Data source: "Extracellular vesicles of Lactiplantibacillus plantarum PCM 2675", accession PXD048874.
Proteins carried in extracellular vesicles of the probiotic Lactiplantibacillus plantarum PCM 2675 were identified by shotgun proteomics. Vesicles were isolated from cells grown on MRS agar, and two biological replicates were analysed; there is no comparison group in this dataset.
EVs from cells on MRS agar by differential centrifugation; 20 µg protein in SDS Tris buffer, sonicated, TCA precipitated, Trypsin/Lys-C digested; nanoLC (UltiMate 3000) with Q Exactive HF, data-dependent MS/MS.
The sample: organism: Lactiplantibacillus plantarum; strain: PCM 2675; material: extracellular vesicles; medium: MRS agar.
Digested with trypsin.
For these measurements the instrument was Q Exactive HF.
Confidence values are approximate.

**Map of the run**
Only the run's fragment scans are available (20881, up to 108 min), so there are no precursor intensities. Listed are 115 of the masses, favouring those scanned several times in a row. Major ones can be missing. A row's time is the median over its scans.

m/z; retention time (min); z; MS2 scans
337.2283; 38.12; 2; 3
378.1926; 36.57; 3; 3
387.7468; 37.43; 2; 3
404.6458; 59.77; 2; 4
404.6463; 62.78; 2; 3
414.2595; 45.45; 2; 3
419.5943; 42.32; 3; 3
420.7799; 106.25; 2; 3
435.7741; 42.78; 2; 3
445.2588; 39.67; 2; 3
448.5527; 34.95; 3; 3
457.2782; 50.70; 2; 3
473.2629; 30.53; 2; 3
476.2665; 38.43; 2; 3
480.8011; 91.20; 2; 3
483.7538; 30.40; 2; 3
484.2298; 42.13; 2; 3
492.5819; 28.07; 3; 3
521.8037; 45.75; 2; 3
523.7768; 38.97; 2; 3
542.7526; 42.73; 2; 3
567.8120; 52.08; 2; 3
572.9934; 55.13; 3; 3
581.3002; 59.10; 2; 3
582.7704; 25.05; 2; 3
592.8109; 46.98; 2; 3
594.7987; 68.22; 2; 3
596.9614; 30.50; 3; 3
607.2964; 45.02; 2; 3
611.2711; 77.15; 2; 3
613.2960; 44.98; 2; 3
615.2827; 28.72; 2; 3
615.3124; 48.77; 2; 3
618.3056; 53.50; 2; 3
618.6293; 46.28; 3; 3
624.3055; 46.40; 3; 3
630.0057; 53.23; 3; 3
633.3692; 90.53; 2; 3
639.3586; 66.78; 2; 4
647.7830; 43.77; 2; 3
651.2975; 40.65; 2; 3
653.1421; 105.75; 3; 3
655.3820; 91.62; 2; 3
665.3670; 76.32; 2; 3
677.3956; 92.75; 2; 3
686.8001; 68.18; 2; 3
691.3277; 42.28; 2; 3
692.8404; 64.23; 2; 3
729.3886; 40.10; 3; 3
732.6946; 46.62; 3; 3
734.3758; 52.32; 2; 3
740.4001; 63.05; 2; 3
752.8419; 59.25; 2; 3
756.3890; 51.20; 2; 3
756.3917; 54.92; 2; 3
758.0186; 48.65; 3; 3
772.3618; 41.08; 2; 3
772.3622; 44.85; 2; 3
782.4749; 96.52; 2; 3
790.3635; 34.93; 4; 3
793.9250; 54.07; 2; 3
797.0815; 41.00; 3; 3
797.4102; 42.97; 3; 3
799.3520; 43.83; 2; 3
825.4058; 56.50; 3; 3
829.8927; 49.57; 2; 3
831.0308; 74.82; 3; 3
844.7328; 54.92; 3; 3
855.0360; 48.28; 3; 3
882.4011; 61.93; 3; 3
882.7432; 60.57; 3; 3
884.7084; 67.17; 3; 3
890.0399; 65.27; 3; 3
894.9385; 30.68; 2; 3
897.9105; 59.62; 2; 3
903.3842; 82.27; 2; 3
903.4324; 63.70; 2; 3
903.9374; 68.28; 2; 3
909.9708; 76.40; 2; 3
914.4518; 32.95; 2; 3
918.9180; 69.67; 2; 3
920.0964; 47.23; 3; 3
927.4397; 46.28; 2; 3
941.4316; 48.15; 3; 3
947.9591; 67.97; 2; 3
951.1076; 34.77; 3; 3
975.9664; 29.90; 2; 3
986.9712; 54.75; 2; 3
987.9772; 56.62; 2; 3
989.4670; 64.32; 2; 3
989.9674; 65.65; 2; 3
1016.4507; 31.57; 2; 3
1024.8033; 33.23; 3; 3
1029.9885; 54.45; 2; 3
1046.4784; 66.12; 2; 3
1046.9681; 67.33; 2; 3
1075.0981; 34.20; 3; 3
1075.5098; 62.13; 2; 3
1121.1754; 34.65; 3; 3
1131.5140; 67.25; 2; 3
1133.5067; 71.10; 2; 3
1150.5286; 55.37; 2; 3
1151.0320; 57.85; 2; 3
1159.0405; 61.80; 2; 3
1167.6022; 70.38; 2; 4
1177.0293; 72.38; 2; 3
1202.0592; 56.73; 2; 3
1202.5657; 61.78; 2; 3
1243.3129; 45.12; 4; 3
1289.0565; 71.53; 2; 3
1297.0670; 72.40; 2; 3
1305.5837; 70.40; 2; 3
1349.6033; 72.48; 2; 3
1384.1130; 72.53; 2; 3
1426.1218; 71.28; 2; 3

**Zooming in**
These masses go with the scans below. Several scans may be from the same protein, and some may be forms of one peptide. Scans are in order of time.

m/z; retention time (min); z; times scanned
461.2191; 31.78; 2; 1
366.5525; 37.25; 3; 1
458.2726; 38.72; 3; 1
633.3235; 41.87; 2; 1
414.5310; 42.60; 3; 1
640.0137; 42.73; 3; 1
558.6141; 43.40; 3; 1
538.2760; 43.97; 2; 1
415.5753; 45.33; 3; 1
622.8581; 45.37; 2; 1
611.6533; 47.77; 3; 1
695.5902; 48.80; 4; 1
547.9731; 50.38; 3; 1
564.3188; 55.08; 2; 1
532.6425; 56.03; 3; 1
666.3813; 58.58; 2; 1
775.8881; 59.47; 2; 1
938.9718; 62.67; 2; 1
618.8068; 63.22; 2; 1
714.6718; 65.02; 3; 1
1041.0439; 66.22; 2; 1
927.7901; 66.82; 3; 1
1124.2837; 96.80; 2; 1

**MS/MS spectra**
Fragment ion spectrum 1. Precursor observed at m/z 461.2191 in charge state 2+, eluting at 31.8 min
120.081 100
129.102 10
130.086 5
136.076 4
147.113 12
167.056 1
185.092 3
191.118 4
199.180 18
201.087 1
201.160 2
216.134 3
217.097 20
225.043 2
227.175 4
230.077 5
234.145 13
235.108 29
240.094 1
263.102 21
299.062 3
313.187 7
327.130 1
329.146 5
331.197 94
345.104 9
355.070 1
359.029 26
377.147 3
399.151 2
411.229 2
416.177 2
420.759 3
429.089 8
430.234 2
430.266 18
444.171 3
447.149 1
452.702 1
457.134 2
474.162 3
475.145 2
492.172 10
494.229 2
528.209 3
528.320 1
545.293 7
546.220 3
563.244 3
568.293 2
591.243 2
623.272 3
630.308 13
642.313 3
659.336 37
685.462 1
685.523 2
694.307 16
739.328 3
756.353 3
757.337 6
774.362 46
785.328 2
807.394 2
Interpretation: FDNDVPSK
Confidence in the match: high
Competing matches: none close
Protein: Phosphoglycerate kinase (pgk, Q88YH5, Lactiplantibacillus plantarum)
Fragment assignments:
147.11  y1+
234.15  y2+
331.20  y3+
430.27  y4+
545.29  y5+
659.34  y6+
774.36  y7+
263.10  b2+
377.15  b3+
492.17  b4+
591.24  b5+
129.10  y1-H2O+
130.09  y1-NH3+
216.13  y2-H2O+
313.19  y3-H2O+
642.31  y6-NH3+
756.35  y7-H2O+
757.34  y7-NH3+
474.16  b4-H2O+
475.15  b4-NH3+
235.11  a2+
563.24  a5+
452.70  p-NH3++
185.09  int(PS)
230.08  int(DN)
329.15  int(NDV)
345.10  int(DND)
444.17  int(DNDV)
120.08  immonium F

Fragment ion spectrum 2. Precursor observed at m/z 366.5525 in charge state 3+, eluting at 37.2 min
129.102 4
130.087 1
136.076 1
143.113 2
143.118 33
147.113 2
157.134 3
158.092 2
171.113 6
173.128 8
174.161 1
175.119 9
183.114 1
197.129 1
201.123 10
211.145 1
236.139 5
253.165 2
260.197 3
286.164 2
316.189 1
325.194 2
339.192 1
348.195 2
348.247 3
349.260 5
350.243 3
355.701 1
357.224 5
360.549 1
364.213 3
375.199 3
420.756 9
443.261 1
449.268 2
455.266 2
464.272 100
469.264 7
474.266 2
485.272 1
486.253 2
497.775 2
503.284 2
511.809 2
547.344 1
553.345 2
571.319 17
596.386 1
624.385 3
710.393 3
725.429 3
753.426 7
Interpretation: GLSLRPVAER
Confidence in the match: high
Competing matches: none close
Protein: Phosphoglycerate kinase (pgk, Q88YH5, Lactiplantibacillus plantarum)
Fragment assignments:
175.12  y1+
375.20  y3+
474.27  y4+
571.32  y5+
286.16  y5++
364.21  y6++
420.76  y7++
464.27  y8++
171.11  b2+
624.39  b6+
158.09  y1-NH3+
710.39  y6-NH3+
355.70  y6-NH3++
455.27  y8-H2O++
511.81  y9-H2O++
143.12  a2+
596.39  a6+
360.55  p-H2O+++
173.13  int(LS-CO)
183.11  int(LS-H2O)
197.13  int(PV)
201.12  int(LS)
357.22  int(SLR)

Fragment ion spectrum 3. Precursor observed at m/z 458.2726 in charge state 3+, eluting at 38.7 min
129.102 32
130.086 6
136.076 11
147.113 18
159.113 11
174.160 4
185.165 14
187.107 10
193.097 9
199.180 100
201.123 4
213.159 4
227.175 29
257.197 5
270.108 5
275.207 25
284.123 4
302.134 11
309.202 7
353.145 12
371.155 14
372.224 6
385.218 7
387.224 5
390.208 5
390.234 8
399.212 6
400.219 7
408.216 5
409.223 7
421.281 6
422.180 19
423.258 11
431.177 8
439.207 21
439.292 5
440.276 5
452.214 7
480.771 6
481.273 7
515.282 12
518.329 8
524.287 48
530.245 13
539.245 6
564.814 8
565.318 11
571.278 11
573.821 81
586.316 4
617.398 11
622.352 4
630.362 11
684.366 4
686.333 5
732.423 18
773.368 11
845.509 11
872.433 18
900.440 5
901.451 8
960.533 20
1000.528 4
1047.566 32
Interpretation: LIVSDLDVKDKK
Confidence in the match: high
Competing matches: none close
Protein: Phosphoglycerate kinase (pgk, Q88YH5, Lactiplantibacillus plantarum)
Fragment assignments:
147.11  y1+
275.21  y2+
390.23  y3+
518.33  y4+
617.40  y5+
309.20  y5++
732.42  y6+
845.51  y7+
423.26  y7++
960.53  y8+
480.77  y8++
1047.57  y9+
524.29  y9++
573.82  y10++
630.36  y11++
227.18  b2+
129.10  y1-H2O+
130.09  y1-NH3+
257.20  y2-H2O+
372.22  y3-H2O+
187.11  y3-NH3++
515.28  y9-H2O++
564.81  y10-H2O++
199.18  a2+
185.17  int(IV-CO)
213.16  int(IV)
284.12  int(VSD-H2O)
302.13  int(VSD)
431.18  int(SDLD)
481.27  y8++ iso1
565.32  y10-H2O++ iso1

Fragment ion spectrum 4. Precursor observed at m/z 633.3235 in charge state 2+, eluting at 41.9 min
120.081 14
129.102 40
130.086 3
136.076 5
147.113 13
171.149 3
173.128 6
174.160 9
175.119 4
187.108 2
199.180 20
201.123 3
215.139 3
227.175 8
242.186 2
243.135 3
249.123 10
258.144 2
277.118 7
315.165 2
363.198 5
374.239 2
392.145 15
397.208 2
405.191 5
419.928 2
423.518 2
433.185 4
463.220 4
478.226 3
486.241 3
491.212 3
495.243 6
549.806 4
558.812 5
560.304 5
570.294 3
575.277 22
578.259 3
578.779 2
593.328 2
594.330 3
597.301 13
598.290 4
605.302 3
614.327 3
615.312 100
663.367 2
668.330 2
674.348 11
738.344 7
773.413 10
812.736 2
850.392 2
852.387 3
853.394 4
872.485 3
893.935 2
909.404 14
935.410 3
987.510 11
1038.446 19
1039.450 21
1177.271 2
Interpretation: FEDVVNGEQVK with an M+2 precursor
Confidence in the match: fairly high
Competing matches: none close
Protein: Phosphoglycerate kinase (pgk, Q88YH5, Lactiplantibacillus plantarum)
Fragment assignments:
147.11  y1+
374.24  y3+
560.30  y5+
674.35  y6+
773.41  y7+
872.49  y8+
987.51  y9+
277.12  b2+
392.15  b3+
491.21  b4+
129.10  y1-H2O+
130.09  y1-NH3+
249.12  a2+
463.22  a4+
120.08  immonium F

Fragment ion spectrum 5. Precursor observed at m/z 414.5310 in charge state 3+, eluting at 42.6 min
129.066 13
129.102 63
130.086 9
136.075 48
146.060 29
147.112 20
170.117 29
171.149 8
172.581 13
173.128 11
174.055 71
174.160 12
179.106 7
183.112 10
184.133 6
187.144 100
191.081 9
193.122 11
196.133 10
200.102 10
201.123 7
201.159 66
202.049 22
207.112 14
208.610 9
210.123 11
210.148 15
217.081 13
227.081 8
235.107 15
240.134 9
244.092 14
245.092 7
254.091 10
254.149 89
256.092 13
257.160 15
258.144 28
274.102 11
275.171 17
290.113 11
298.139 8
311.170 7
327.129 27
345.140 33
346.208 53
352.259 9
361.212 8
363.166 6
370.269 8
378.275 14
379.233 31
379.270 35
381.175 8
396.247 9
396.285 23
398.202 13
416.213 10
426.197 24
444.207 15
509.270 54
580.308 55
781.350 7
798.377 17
Interpretation: unknown

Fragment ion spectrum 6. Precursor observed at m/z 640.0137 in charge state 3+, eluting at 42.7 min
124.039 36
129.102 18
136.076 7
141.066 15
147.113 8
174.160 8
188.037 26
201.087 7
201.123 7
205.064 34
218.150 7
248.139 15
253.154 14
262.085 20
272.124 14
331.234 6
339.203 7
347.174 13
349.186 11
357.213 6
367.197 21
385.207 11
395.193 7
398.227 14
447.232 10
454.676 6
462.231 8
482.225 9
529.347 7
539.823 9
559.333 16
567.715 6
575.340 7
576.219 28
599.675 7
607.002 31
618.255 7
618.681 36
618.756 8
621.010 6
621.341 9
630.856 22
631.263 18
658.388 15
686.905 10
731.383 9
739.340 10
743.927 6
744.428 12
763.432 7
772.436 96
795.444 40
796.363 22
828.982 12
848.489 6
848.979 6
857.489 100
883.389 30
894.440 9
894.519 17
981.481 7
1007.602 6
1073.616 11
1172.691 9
Interpretation: GM(ox)GIGNSLVEKDKIELAK
Confidence in the match: high
Competing matches: none close
Protein: Phosphoglycerate kinase (pgk, Q88YH5, Lactiplantibacillus plantarum)
Fragment assignments:
147.11  y1+
218.15  y2+
331.23  y3+
1073.62  y9+
1172.69  y10+
686.91  y12++
743.93  y13++
772.44  y14++
828.98  y15++
857.49  y16++
621.01  y17+++
205.06  b2+
262.09  b3+
129.10  y1-H2O+
201.12  y2-NH3+
763.43  y14-H2O++
848.49  y16-H2O++
848.98  y16-NH3++
141.07  b2-CH4SO+
618.68  p-CH4SO+++
339.20  int(VEK-H2O)
357.21  int(VEK)
621.34  y17+++ iso1

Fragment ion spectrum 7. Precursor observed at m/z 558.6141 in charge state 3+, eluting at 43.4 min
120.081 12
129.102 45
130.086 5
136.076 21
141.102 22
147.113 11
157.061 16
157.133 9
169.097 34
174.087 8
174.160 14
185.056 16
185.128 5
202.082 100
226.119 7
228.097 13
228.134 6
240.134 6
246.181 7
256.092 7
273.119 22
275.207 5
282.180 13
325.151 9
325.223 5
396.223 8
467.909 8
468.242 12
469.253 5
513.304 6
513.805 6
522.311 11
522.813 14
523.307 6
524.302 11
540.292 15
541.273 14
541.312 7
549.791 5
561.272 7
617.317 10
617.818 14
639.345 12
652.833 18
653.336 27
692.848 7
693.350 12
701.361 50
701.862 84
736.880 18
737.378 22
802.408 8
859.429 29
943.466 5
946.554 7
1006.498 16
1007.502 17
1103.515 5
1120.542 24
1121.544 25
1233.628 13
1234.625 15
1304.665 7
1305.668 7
Interpretation: SNAPALNFGYNSYKK
Confidence in the match: high
Competing matches: none close
Protein: Small ribosomal subunit protein uS12 (rpsL, Q88XZ0, Lactiplantibacillus plantarum)
Fragment assignments:
147.11  y1+
275.21  y2+
639.35  y5+
802.41  y6+
859.43  y7+
1006.50  y8+
1120.54  y9+
1233.63  y10+
617.32  y10++
1304.67  y11+
652.83  y11++
701.36  y12++
467.91  y12+++
736.88  y13++
202.08  b2+
273.12  b3+
129.10  y1-H2O+
130.09  y1-NH3+
1103.52  y9-NH3+
692.85  y12-NH3++
185.06  b2-NH3+
256.09  b3-NH3+
174.09  a2+
141.10  int(AP-CO)
157.13  int(AL-CO)
169.10  int(AP)
185.13  int(AL)
228.13  int(LN)
240.13  int(APA)
282.18  int(PAL)
396.22  int(PALN)
120.08  immonium F
136.08  immonium Y
468.24  y12+++ iso1
617.82  y10++ iso1
653.34  y11++ iso1
701.86  y12++ iso1
737.38  y13++ iso1
1007.50  y8+ iso1
1121.54  y9+ iso1
1234.63  y10+ iso1
1305.67  y11+ iso1

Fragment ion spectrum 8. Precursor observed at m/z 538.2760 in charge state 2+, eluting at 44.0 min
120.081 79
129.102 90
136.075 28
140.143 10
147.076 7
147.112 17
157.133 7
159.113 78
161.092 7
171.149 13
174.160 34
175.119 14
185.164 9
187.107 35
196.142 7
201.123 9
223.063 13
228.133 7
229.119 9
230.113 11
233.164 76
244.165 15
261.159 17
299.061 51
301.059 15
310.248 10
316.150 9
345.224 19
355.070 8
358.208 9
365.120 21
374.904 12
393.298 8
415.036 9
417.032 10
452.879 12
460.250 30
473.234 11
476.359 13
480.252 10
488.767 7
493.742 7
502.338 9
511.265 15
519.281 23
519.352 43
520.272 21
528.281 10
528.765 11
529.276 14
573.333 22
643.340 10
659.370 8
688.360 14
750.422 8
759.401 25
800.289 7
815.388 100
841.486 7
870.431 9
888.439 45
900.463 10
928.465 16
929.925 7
Interpretation: FLGDAVDNPK
Confidence in the match: high
Competing matches: none close
Protein: Phosphoglycerate kinase (pgk, Q88YH5, Lactiplantibacillus plantarum)
Fragment assignments:
147.11  y1+
244.17  y2+
358.21  y3+
473.23  y4+
643.34  y6+
815.39  y8+
928.47  y9+
261.16  b2+
129.10  y1-H2O+
233.16  a2+
120.08  immonium F

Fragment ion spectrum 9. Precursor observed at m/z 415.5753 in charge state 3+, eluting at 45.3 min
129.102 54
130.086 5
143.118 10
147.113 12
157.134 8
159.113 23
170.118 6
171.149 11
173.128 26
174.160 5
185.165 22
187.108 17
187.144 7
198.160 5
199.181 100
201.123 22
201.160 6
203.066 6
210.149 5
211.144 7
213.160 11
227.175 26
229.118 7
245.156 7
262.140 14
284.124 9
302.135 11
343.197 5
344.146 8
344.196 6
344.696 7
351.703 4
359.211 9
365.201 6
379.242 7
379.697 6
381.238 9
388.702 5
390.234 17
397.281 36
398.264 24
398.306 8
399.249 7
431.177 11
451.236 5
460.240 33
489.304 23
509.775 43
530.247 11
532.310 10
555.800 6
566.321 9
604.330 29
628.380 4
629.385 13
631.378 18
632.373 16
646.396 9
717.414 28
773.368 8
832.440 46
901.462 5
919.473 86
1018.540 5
Against scan 3, this peptide measures about 128.09 Da lighter. Recurring here: scan 3's b2+ and y1+. Moved by the same mass, divided by the ion's charge: that scan's y3+ to 262.14 (y2+ here), y4+ to 390.23 (y3+ here), y5+ to 489.30 (y4+ here), y5++ to 245.16 (y4++ here), y6+ to 604.33 (y5+ here).
Interpretation: LIVSDLDVKDK
Confidence in the match: high
Competing matches: none close
Protein: Phosphoglycerate kinase (pgk, Q88YH5, Lactiplantibacillus plantarum)
Fragment assignments:
147.11  y1+
262.14  y2+
390.23  y3+
489.30  y4+
245.16  y4++
604.33  y5+
717.41  y6+
359.21  y6++
832.44  y7+
919.47  y8+
460.24  y8++
1018.54  y9+
509.78  y9++
566.32  y10++
227.18  b2+
129.10  y1-H2O+
130.09  y1-NH3+
187.11  y3-NH3++
901.46  y8-H2O+
451.24  y8-H2O++
199.18  a2+
185.17  int(IV-CO)
201.12  int(DL-CO)
203.07  int(SD)
213.16  int(IV)
229.12  int(DL)
284.12  int(VSD-H2O)
302.14  int(VSD)
343.20  int(DVK)
344.15  int(DLD)
431.18  int(SDLD)

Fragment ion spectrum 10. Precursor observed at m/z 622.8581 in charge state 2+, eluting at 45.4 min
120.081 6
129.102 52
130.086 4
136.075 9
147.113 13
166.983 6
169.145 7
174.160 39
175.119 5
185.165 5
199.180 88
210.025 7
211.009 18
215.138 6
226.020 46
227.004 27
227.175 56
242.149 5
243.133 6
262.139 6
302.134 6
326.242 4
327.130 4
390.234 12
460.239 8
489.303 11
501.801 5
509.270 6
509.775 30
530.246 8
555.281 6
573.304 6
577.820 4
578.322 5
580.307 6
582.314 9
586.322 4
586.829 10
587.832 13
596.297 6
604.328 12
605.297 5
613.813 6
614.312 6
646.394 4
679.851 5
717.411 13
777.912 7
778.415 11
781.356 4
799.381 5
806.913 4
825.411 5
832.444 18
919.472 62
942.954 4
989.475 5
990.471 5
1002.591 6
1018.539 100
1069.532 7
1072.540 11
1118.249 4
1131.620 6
The same neutral mass as scan 9, in a different charge state and at about the same time. Shared peaks include that scan's y4+, y5+, y6+, y7+, y8+, y8++, y9+ and y9++.
Interpretation: LIVSDLDVKDK
Confidence in the match: high
Competing matches: none close
Protein: Phosphoglycerate kinase (pgk, Q88YH5, Lactiplantibacillus plantarum)
Fragment assignments:
147.11  y1+
262.14  y2+
390.23  y3+
489.30  y4+
604.33  y5+
717.41  y6+
832.44  y7+
919.47  y8+
460.24  y8++
1018.54  y9+
509.78  y9++
1131.62  y10+
227.18  b2+
326.24  b3+
129.10  y1-H2O+
130.09  y1-NH3+
586.32  y5-H2O+
199.18  a2+
302.13  int(VSD)

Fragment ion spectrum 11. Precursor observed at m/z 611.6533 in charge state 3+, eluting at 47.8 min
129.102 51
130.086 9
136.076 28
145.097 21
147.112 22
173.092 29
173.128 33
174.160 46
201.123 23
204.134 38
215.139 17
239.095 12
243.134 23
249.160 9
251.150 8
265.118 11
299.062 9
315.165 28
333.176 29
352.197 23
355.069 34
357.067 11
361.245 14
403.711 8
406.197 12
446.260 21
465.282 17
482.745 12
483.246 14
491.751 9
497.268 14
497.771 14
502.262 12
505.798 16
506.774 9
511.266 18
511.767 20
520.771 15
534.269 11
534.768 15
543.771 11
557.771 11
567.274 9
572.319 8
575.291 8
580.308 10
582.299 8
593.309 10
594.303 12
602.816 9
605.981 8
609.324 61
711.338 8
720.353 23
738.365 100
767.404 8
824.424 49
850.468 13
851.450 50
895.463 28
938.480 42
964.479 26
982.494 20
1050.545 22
Interpretation: LTHISTGGGASLEYLEGK
Confidence in the match: high
Competing matches: none close
Protein: Phosphoglycerate kinase (pgk, Q88YH5, Lactiplantibacillus plantarum)
Fragment assignments:
147.11  y1+
204.13  y2+
333.18  y3+
446.26  y4+
609.32  y5+
738.37  y6+
851.45  y7+
938.48  y8+
215.14  b2+
352.20  b3+
465.28  b4+
767.40  b8+
824.42  b9+
895.46  b10+
982.49  b11+
491.75  b11++
129.10  y1-H2O+
130.09  y1-NH3+
315.17  y3-H2O+
720.35  y6-H2O+
403.71  b9-H2O++
964.48  b11-H2O+
482.75  b11-H2O++
173.13  int(IS-CO)
201.12  int(IS)
243.13  int(LE)
251.15  int(HI)
406.20  int(LEY)
136.08  immonium Y
483.25  b11-H2O++ iso1

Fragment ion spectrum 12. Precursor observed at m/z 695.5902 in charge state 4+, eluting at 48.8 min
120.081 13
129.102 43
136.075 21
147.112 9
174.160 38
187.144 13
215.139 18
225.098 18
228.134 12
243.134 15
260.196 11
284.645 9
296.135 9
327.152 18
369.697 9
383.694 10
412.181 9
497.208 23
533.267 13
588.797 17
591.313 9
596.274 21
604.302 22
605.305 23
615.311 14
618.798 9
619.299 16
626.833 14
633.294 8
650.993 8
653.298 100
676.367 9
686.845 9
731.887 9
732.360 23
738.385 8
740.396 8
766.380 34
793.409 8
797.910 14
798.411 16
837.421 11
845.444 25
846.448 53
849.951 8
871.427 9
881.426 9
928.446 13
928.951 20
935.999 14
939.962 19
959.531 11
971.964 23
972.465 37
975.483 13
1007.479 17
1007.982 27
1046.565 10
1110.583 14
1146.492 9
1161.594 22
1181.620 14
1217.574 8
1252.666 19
Interpretation: SHASNVGIASNM(ox)DQVAAGFLM(ox)EKEIK
Confidence in the match: high
Competing matches: none close
Protein: Phosphoglycerate kinase (pgk, Q88YH5, Lactiplantibacillus plantarum)
Fragment assignments:
147.11  y1+
260.20  y2+
793.41  y6+
1110.58  y9+
1181.62  y10+
591.31  y10++
1252.67  y11+
626.83  y11++
676.37  y12++
740.40  y13++
797.91  y14++
871.43  y15++
928.45  y16++
619.30  y16+++
971.96  y17++
1007.48  y18++
225.10  b2+
296.14  b3+
497.21  b5+
596.27  b6+
653.30  b7+
327.15  b7++
766.38  b8+
383.69  b8++
837.42  b9+
129.10  y1-H2O+
731.89  y13-NH3++
939.96  y17-CH4SO++
975.48  y18-CH4SO++
738.39  a8+
215.14  int(EI-CO)
228.13  int(QV)
243.13  int(EI)
120.08  immonium F
798.41  y14++ iso1
928.95  y16++ iso1
972.47  y17++ iso1
1007.98  y18++ iso1

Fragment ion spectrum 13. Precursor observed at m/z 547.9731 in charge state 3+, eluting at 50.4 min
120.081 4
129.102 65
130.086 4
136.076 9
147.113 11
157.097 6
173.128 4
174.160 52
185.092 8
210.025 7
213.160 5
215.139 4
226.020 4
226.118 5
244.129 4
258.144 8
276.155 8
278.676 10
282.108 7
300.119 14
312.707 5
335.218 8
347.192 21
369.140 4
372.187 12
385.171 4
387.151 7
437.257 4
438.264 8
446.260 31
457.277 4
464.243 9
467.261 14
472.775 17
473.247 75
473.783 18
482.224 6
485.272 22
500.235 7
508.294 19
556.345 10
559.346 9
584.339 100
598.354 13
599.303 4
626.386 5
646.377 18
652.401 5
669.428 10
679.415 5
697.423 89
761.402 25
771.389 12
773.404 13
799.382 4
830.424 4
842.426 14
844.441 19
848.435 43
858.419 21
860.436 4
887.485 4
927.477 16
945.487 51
Interpretation: AGDKLVLPSDSIVAEK
Confidence in the match: high
Competing matches: none close
Protein: Phosphoglycerate kinase (pgk, Q88YH5, Lactiplantibacillus plantarum)
Fragment assignments:
147.11  y1+
276.16  y2+
347.19  y3+
446.26  y4+
559.35  y5+
646.38  y6+
761.40  y7+
848.44  y8+
945.49  y9+
473.25  y9++
372.19  b4+
485.27  b5+
584.34  b6+
697.42  b7+
129.10  y1-H2O+
130.09  y1-NH3+
258.14  y2-H2O+
830.42  y8-H2O+
927.48  y9-H2O+
464.24  y9-H2O++
467.26  b5-H2O+
679.42  b7-H2O+
457.28  a5+
556.35  a6+
669.43  a7+
157.10  int(PS-CO)
185.09  int(PS)
213.16  int(LV)
244.13  int(DK)
282.11  int(PSD-H2O)
300.12  int(PSD)
387.15  int(PSDS)
500.24  int(PSDSI)
599.30  int(PSDSIV)

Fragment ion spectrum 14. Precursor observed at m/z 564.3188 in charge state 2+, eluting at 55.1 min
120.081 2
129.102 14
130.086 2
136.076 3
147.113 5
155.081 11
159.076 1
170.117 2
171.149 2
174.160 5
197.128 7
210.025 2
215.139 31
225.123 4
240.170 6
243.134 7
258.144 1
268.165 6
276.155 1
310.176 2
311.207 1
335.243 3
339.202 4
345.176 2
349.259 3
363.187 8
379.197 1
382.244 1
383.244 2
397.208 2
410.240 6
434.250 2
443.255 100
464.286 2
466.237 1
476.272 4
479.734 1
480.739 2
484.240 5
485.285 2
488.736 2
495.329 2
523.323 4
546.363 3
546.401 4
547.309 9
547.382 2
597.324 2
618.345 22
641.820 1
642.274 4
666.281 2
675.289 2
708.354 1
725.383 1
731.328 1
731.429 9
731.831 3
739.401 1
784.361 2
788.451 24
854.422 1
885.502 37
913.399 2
Interpretation: ELPGIAAISEK
Confidence in the match: high
Competing matches: none close
Protein: Phosphoglycerate kinase (pgk, Q88YH5, Lactiplantibacillus plantarum)
Fragment assignments:
147.11  y1+
276.16  y2+
363.19  y3+
476.27  y4+
547.31  y5+
618.35  y6+
731.43  y7+
788.45  y8+
885.50  y9+
443.26  y9++
243.13  b2+
397.21  b4+
129.10  y1-H2O+
130.09  y1-NH3+
258.14  y2-H2O+
345.18  y3-H2O+
434.25  y9-H2O++
225.12  b2-H2O+
379.20  b4-H2O+
215.14  a2+
155.08  int(PG)
268.17  int(LPG)
339.20  int(PGIA)
410.24  int(PGIAA)
523.32  int(PGIAAI)

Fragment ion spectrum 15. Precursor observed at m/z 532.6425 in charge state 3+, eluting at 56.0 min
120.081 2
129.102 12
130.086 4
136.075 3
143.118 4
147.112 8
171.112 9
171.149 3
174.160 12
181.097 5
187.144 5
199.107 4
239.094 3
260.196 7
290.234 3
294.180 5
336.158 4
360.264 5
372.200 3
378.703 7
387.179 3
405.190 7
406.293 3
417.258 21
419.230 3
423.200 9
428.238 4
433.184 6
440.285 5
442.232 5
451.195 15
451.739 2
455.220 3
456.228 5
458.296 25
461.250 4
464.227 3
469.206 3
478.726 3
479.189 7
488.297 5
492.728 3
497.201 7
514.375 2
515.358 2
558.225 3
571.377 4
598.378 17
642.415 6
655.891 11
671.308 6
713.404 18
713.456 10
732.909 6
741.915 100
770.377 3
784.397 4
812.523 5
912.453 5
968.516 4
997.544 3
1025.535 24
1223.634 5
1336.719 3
Interpretation: IGDDNRIVAALPTIK
Confidence in the match: high
Competing matches: none close
Protein: Phosphoglycerate kinase (pgk, Q88YH5, Lactiplantibacillus plantarum)
Fragment assignments:
147.11  y1+
260.20  y2+
458.30  y4+
571.38  y5+
642.42  y6+
713.46  y7+
812.52  y8+
598.38  y11++
655.89  y12++
713.40  y13++
741.92  y14++
171.11  b2+
671.31  b6+
336.16  b6++
784.40  b7+
442.23  b8++
1025.54  b10+
1336.72  b13+
129.10  y1-H2O+
130.09  y1-NH3+
440.29  y4-H2O+
732.91  y14-H2O++
497.20  b5-H2O+
143.12  a2+
997.54  a10+
181.10  int(PT-H2O)
199.11  int(PT)

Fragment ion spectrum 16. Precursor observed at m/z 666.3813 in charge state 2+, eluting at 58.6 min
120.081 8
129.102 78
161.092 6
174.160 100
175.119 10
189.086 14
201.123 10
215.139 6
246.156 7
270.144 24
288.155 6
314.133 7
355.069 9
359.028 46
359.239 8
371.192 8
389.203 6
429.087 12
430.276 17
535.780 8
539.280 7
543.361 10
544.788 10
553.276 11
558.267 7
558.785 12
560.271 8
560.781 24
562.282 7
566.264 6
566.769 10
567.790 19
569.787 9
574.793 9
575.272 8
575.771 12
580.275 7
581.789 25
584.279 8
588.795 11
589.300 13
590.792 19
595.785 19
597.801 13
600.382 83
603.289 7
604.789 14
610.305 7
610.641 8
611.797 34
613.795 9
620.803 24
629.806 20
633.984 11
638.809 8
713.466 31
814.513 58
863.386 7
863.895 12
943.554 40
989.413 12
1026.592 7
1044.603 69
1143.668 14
Interpretation: TSVTETIGIAIAR
Confidence in the match: high
Competing matches: none close
Protein: Pyruvate kinase (pyk, A0A0G9F8V1, Lactiplantibacillus plantarum)
Fragment assignments:
175.12  y1+
246.16  y2+
359.24  y3+
430.28  y4+
543.36  y5+
600.38  y6+
713.47  y7+
814.51  y8+
943.55  y9+
1044.60  y10+
1143.67  y11+
189.09  b2+
288.16  b3+
389.20  b4+
1026.59  y10-H2O+
270.14  b3-H2O+
371.19  b4-H2O+
161.09  a2+

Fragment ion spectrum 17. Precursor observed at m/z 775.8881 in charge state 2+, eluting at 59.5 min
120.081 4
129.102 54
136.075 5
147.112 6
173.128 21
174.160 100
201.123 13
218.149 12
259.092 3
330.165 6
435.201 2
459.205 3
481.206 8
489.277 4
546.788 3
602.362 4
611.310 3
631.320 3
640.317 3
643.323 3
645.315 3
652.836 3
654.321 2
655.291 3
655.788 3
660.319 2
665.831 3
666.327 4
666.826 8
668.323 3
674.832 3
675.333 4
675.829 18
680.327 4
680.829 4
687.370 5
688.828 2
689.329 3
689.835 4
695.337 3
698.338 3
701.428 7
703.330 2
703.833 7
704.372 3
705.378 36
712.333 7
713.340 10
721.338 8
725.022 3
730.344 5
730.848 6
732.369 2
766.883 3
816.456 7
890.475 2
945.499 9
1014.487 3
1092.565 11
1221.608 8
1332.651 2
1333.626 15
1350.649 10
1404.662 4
Interpretation: SIEEFEDVLRDAK
Confidence in the match: high
Competing matches: none close
Protein: Phosphoglycerate kinase (pgk, Q88YH5, Lactiplantibacillus plantarum)
Fragment assignments:
147.11  y1+
218.15  y2+
489.28  y4+
602.36  y5+
701.43  y6+
816.46  y7+
945.50  y8+
1092.57  y9+
546.79  y9++
1221.61  y10+
611.31  y10++
1350.65  y11+
675.83  y11++
732.37  y12++
201.12  b2+
330.17  b3+
459.21  b4+
1333.63  b11+
1404.66  b12+
129.10  y1-H2O+
1332.65  y11-H2O+
666.83  y11-H2O++
173.13  a2+
766.88  p-H2O++
120.08  immonium F

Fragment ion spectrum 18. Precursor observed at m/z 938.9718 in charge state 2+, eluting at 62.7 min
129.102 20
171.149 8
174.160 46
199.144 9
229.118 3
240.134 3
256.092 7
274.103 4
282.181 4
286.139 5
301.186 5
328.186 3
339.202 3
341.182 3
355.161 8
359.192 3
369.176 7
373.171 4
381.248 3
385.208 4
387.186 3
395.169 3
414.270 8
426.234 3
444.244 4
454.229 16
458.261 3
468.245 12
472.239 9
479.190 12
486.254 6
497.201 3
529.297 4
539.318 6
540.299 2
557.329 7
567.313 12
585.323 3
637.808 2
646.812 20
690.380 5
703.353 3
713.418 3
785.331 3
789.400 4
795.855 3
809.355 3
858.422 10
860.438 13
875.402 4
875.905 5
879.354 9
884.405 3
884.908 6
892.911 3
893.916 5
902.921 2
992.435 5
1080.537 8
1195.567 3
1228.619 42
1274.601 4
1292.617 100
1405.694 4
Interpretation: VVEGSIPDGYM(ox)ALDIGPK
Confidence in the match: high
Competing matches: none close
Protein: Phosphoglycerate kinase (pgk, Q88YH5, Lactiplantibacillus plantarum)
Fragment assignments:
301.19  y3+
414.27  y4+
529.30  y5+
713.42  y7+
1080.54  y10+
1195.57  y11+
1292.62  y12+
646.81  y12++
1405.69  y13+
703.35  y13++
199.14  b2+
328.19  b3+
385.21  b4+
472.24  b5+
585.32  b6+
129.10  y1-H2O+
1228.62  y12-CH4SO+
1274.60  y12-H2O+
637.81  y12-H2O++
454.23  b5-H2O+
567.31  b6-H2O+
171.15  a2+
444.24  a5+
557.33  a6+
229.12  int(VE)
256.09  int(EGS-H2O)
274.10  int(EGS)
286.14  int(VEG)
373.17  int(VEGS)
387.19  int(EGSI)

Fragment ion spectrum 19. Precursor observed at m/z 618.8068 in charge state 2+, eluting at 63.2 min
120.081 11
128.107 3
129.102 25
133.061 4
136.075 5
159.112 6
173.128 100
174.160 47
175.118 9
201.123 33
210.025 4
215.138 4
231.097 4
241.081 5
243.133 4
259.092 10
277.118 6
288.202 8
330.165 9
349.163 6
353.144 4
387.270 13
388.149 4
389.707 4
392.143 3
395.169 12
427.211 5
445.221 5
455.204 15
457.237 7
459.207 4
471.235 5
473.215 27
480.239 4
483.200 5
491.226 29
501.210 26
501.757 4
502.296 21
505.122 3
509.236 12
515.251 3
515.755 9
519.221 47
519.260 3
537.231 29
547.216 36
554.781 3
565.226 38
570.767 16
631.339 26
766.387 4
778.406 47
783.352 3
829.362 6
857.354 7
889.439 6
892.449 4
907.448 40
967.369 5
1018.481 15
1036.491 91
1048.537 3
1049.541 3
Relative to scan 17, the neutral mass is about 314.16 Da lighter. Shared peaks include that scan's b2+, b3+ and b4+. Shifted by that mass: that scan's y4+ to 175.12 (y1+ here), y5+ to 288.20 (y2+ here), y6+ to 387.27 (y3+ here), y7+ to 502.30 (y4+ here), y8+ to 631.34 (y5+ here).
Interpretation: SIEEFEDVLR
Confidence in the match: high
Competing matches: none close
Protein: Phosphoglycerate kinase (pgk, Q88YH5, Lactiplantibacillus plantarum)
Fragment assignments:
175.12  y1+
288.20  y2+
387.27  y3+
502.30  y4+
631.34  y5+
778.41  y6+
389.71  y6++
907.45  y7+
1036.49  y8+
201.12  b2+
330.17  b3+
459.21  b4+
889.44  y7-H2O+
445.22  y7-H2O++
1018.48  y8-H2O+
173.13  a2+
215.14  int(IE-CO)
231.10  int(EE-CO)
241.08  int(EE-H2O)
243.13  int(IE)
259.09  int(EE)
277.12  int(EF)
392.14  int(FED)
120.08  immonium F

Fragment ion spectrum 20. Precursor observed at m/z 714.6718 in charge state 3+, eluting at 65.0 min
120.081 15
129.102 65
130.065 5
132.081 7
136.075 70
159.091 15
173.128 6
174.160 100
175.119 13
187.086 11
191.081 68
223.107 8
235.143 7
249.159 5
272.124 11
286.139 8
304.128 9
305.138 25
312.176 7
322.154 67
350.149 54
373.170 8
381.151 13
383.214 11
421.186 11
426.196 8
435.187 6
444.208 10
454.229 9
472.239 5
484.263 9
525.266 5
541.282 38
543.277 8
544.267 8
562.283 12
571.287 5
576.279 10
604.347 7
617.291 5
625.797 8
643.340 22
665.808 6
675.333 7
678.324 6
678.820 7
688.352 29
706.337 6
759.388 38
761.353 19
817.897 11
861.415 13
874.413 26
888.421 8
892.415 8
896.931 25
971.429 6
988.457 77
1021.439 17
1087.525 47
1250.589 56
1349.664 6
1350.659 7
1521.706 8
Interpretation: YWASLGDVYVNDAFGTAHR
Confidence in the match: high
Competing matches: none close
Protein: Phosphoglycerate kinase (pgk, Q88YH5, Lactiplantibacillus plantarum)
Fragment assignments:
175.12  y1+
312.18  y2+
383.21  y3+
484.26  y4+
541.28  y5+
688.35  y6+
759.39  y7+
874.41  y8+
988.46  y9+
1087.53  y10+
544.27  y10++
1250.59  y11+
625.80  y11++
1349.66  y12+
675.33  y12++
1521.71  y14+
761.35  y14++
817.90  y15++
861.42  y16++
896.93  y17++
350.15  b2+
421.19  b3+
678.32  b6+
892.42  b8+
971.43  y9-NH3+
617.29  y11-NH3++
888.42  y17-NH3++
322.15  a2+
272.12  int(GDV)
286.14  int(LGD)
373.17  int(SLGD)
435.19  int(GDVY)
120.08  immonium F
136.08  immonium Y
159.09  immonium W
1350.66  y12+ iso1

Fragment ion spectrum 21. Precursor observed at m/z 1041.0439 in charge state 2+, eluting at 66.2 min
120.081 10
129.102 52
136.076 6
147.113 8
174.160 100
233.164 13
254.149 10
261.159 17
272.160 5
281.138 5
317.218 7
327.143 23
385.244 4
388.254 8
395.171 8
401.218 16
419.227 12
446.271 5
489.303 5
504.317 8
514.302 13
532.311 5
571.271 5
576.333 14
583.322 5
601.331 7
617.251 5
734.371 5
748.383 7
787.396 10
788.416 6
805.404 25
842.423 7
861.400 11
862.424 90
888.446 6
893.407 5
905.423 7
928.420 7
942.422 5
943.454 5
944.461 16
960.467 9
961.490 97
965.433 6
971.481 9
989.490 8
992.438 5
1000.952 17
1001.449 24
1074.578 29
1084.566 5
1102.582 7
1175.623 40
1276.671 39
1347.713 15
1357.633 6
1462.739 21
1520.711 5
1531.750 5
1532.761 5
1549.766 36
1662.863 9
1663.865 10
Interpretation: FLGTLSDATTIVGGGDSTAAVK
Confidence in the match: high
Competing matches: none close
Protein: Phosphoglycerate kinase (pgk, Q88YH5, Lactiplantibacillus plantarum)
Fragment assignments:
147.11  y1+
317.22  y3+
388.25  y4+
489.30  y5+
576.33  y6+
748.38  y8+
862.42  y10+
961.49  y11+
1074.58  y12+
1175.62  y13+
1347.71  y15+
1462.74  y16+
1549.77  y17+
1662.86  y18+
261.16  b2+
419.23  b4+
532.31  b5+
734.37  b7+
805.40  b8+
1276.67  b13+
129.10  y1-H2O+
944.46  y11-NH3+
1531.75  y17-H2O+
401.22  b4-H2O+
514.30  b5-H2O+
601.33  b6-H2O+
787.40  b8-H2O+
888.45  b9-H2O+
989.49  b10-H2O+
1102.58  b11-H2O+
233.16  a2+
504.32  a5+
254.15  int(LGT-H2O)
272.16  int(LGT)
385.24  int(LGTL)
120.08  immonium F
1532.76  y17-H2O+ iso1
1663.87  y18+ iso1

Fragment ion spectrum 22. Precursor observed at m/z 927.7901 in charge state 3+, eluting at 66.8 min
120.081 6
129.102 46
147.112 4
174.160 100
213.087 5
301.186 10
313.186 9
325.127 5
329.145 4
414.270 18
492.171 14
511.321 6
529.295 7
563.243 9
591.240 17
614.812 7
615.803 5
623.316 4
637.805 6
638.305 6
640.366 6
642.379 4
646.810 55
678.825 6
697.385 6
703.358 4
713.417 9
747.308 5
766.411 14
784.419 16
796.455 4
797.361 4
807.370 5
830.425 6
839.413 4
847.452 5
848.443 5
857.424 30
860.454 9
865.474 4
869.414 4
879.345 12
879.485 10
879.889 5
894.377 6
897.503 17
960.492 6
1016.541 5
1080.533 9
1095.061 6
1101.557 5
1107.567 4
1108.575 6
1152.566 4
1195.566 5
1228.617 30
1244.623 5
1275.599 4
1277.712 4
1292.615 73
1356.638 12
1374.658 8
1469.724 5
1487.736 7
Interpretation: FDNDVPSKVVEGSIPDGYM(ox)ALDIGPK with an M+2 precursor
Confidence in the match: high
Competing matches: none close
Protein: Phosphoglycerate kinase (pgk, Q88YH5, Lactiplantibacillus plantarum)
Fragment assignments:
147.11  y1+
301.19  y3+
414.27  y4+
529.30  y5+
642.38  y6+
713.42  y7+
860.45  y8+
1080.53  y10+
1195.57  y11+
1292.62  y12+
646.81  y12++
703.36  y13++
1095.06  y21++
492.17  b4+
591.24  b5+
1101.56  b10+
615.80  b11++
1374.66  b13+
1487.74  b14+
129.10  y1-H2O+
796.46  y8-CH4SO+
1016.54  y10-CH4SO+
1228.62  y12-CH4SO+
1275.60  y12-NH3+
614.81  y12-CH4SO++
637.81  y12-H2O++
638.31  y12-NH3++
1356.64  b13-H2O+
678.83  b13-H2O++
1469.72  b14-H2O+
563.24  a5+
213.09  int(PD)
313.19  int(PSK)
329.15  int(NDV)
511.32  int(PSKVV)
640.37  int(PSKVVE)
120.08  immonium F

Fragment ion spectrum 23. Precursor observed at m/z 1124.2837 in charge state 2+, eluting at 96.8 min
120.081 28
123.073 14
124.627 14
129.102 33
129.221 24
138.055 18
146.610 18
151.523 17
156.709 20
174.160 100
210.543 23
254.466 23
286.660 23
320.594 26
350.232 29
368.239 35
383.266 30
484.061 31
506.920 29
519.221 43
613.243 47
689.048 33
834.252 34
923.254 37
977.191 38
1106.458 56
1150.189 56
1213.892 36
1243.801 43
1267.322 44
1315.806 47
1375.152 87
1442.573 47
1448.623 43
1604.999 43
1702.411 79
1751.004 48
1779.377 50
Interpretation: unidentified

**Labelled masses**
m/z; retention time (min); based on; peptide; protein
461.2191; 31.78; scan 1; FDNDVPSK; pgk
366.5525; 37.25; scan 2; GLSLRPVAER; pgk
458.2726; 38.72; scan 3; LIVSDLDVKDKK; pgk
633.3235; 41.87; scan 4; FEDVVNGEQVK with an M+2 precursor; pgk
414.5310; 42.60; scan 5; not assigned; -
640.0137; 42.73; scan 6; GM(ox)GIGNSLVEKDKIELAK; pgk
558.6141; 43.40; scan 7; SNAPALNFGYNSYKK; rpsL
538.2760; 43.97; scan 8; FLGDAVDNPK; pgk
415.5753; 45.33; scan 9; LIVSDLDVKDK; pgk
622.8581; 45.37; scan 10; LIVSDLDVKDK; pgk
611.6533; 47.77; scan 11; LTHISTGGGASLEYLEGK; pgk
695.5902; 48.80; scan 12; SHASNVGIASNM(ox)DQVAAGFLM(ox)EKEIK; pgk
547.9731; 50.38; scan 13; AGDKLVLPSDSIVAEK; pgk
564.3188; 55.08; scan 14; ELPGIAAISEK; pgk
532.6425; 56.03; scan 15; IGDDNRIVAALPTIK; pgk
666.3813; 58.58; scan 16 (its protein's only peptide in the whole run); TSVTETIGIAIAR; pyk (rests on one peptide)
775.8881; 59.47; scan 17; SIEEFEDVLRDAK; pgk
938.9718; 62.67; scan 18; VVEGSIPDGYM(ox)ALDIGPK; pgk
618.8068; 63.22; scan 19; SIEEFEDVLR; pgk
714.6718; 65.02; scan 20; YWASLGDVYVNDAFGTAHR; pgk
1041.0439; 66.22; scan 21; FLGTLSDATTIVGGGDSTAAVK; pgk
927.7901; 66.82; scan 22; FDNDVPSKVVEGSIPDGYM(ox)ALDIGPK with an M+2 precursor; pgk
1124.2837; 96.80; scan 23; not assigned; -

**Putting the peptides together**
- Scans 1, 2, 3, 4, 6, 8, 9, 10, 11, 12, 13, 14, 15, 17, 18, 19, 20, 21 and 22: 18 peptides of Phosphoglycerate kinase (pgk, Q88YH5, Lactiplantibacillus plantarum). These scans cover residues 4-15, 31-45, 71-80, 120-130, 142-196, 240-257, 263-317, 343-364 and 372-400 of its 400 residues.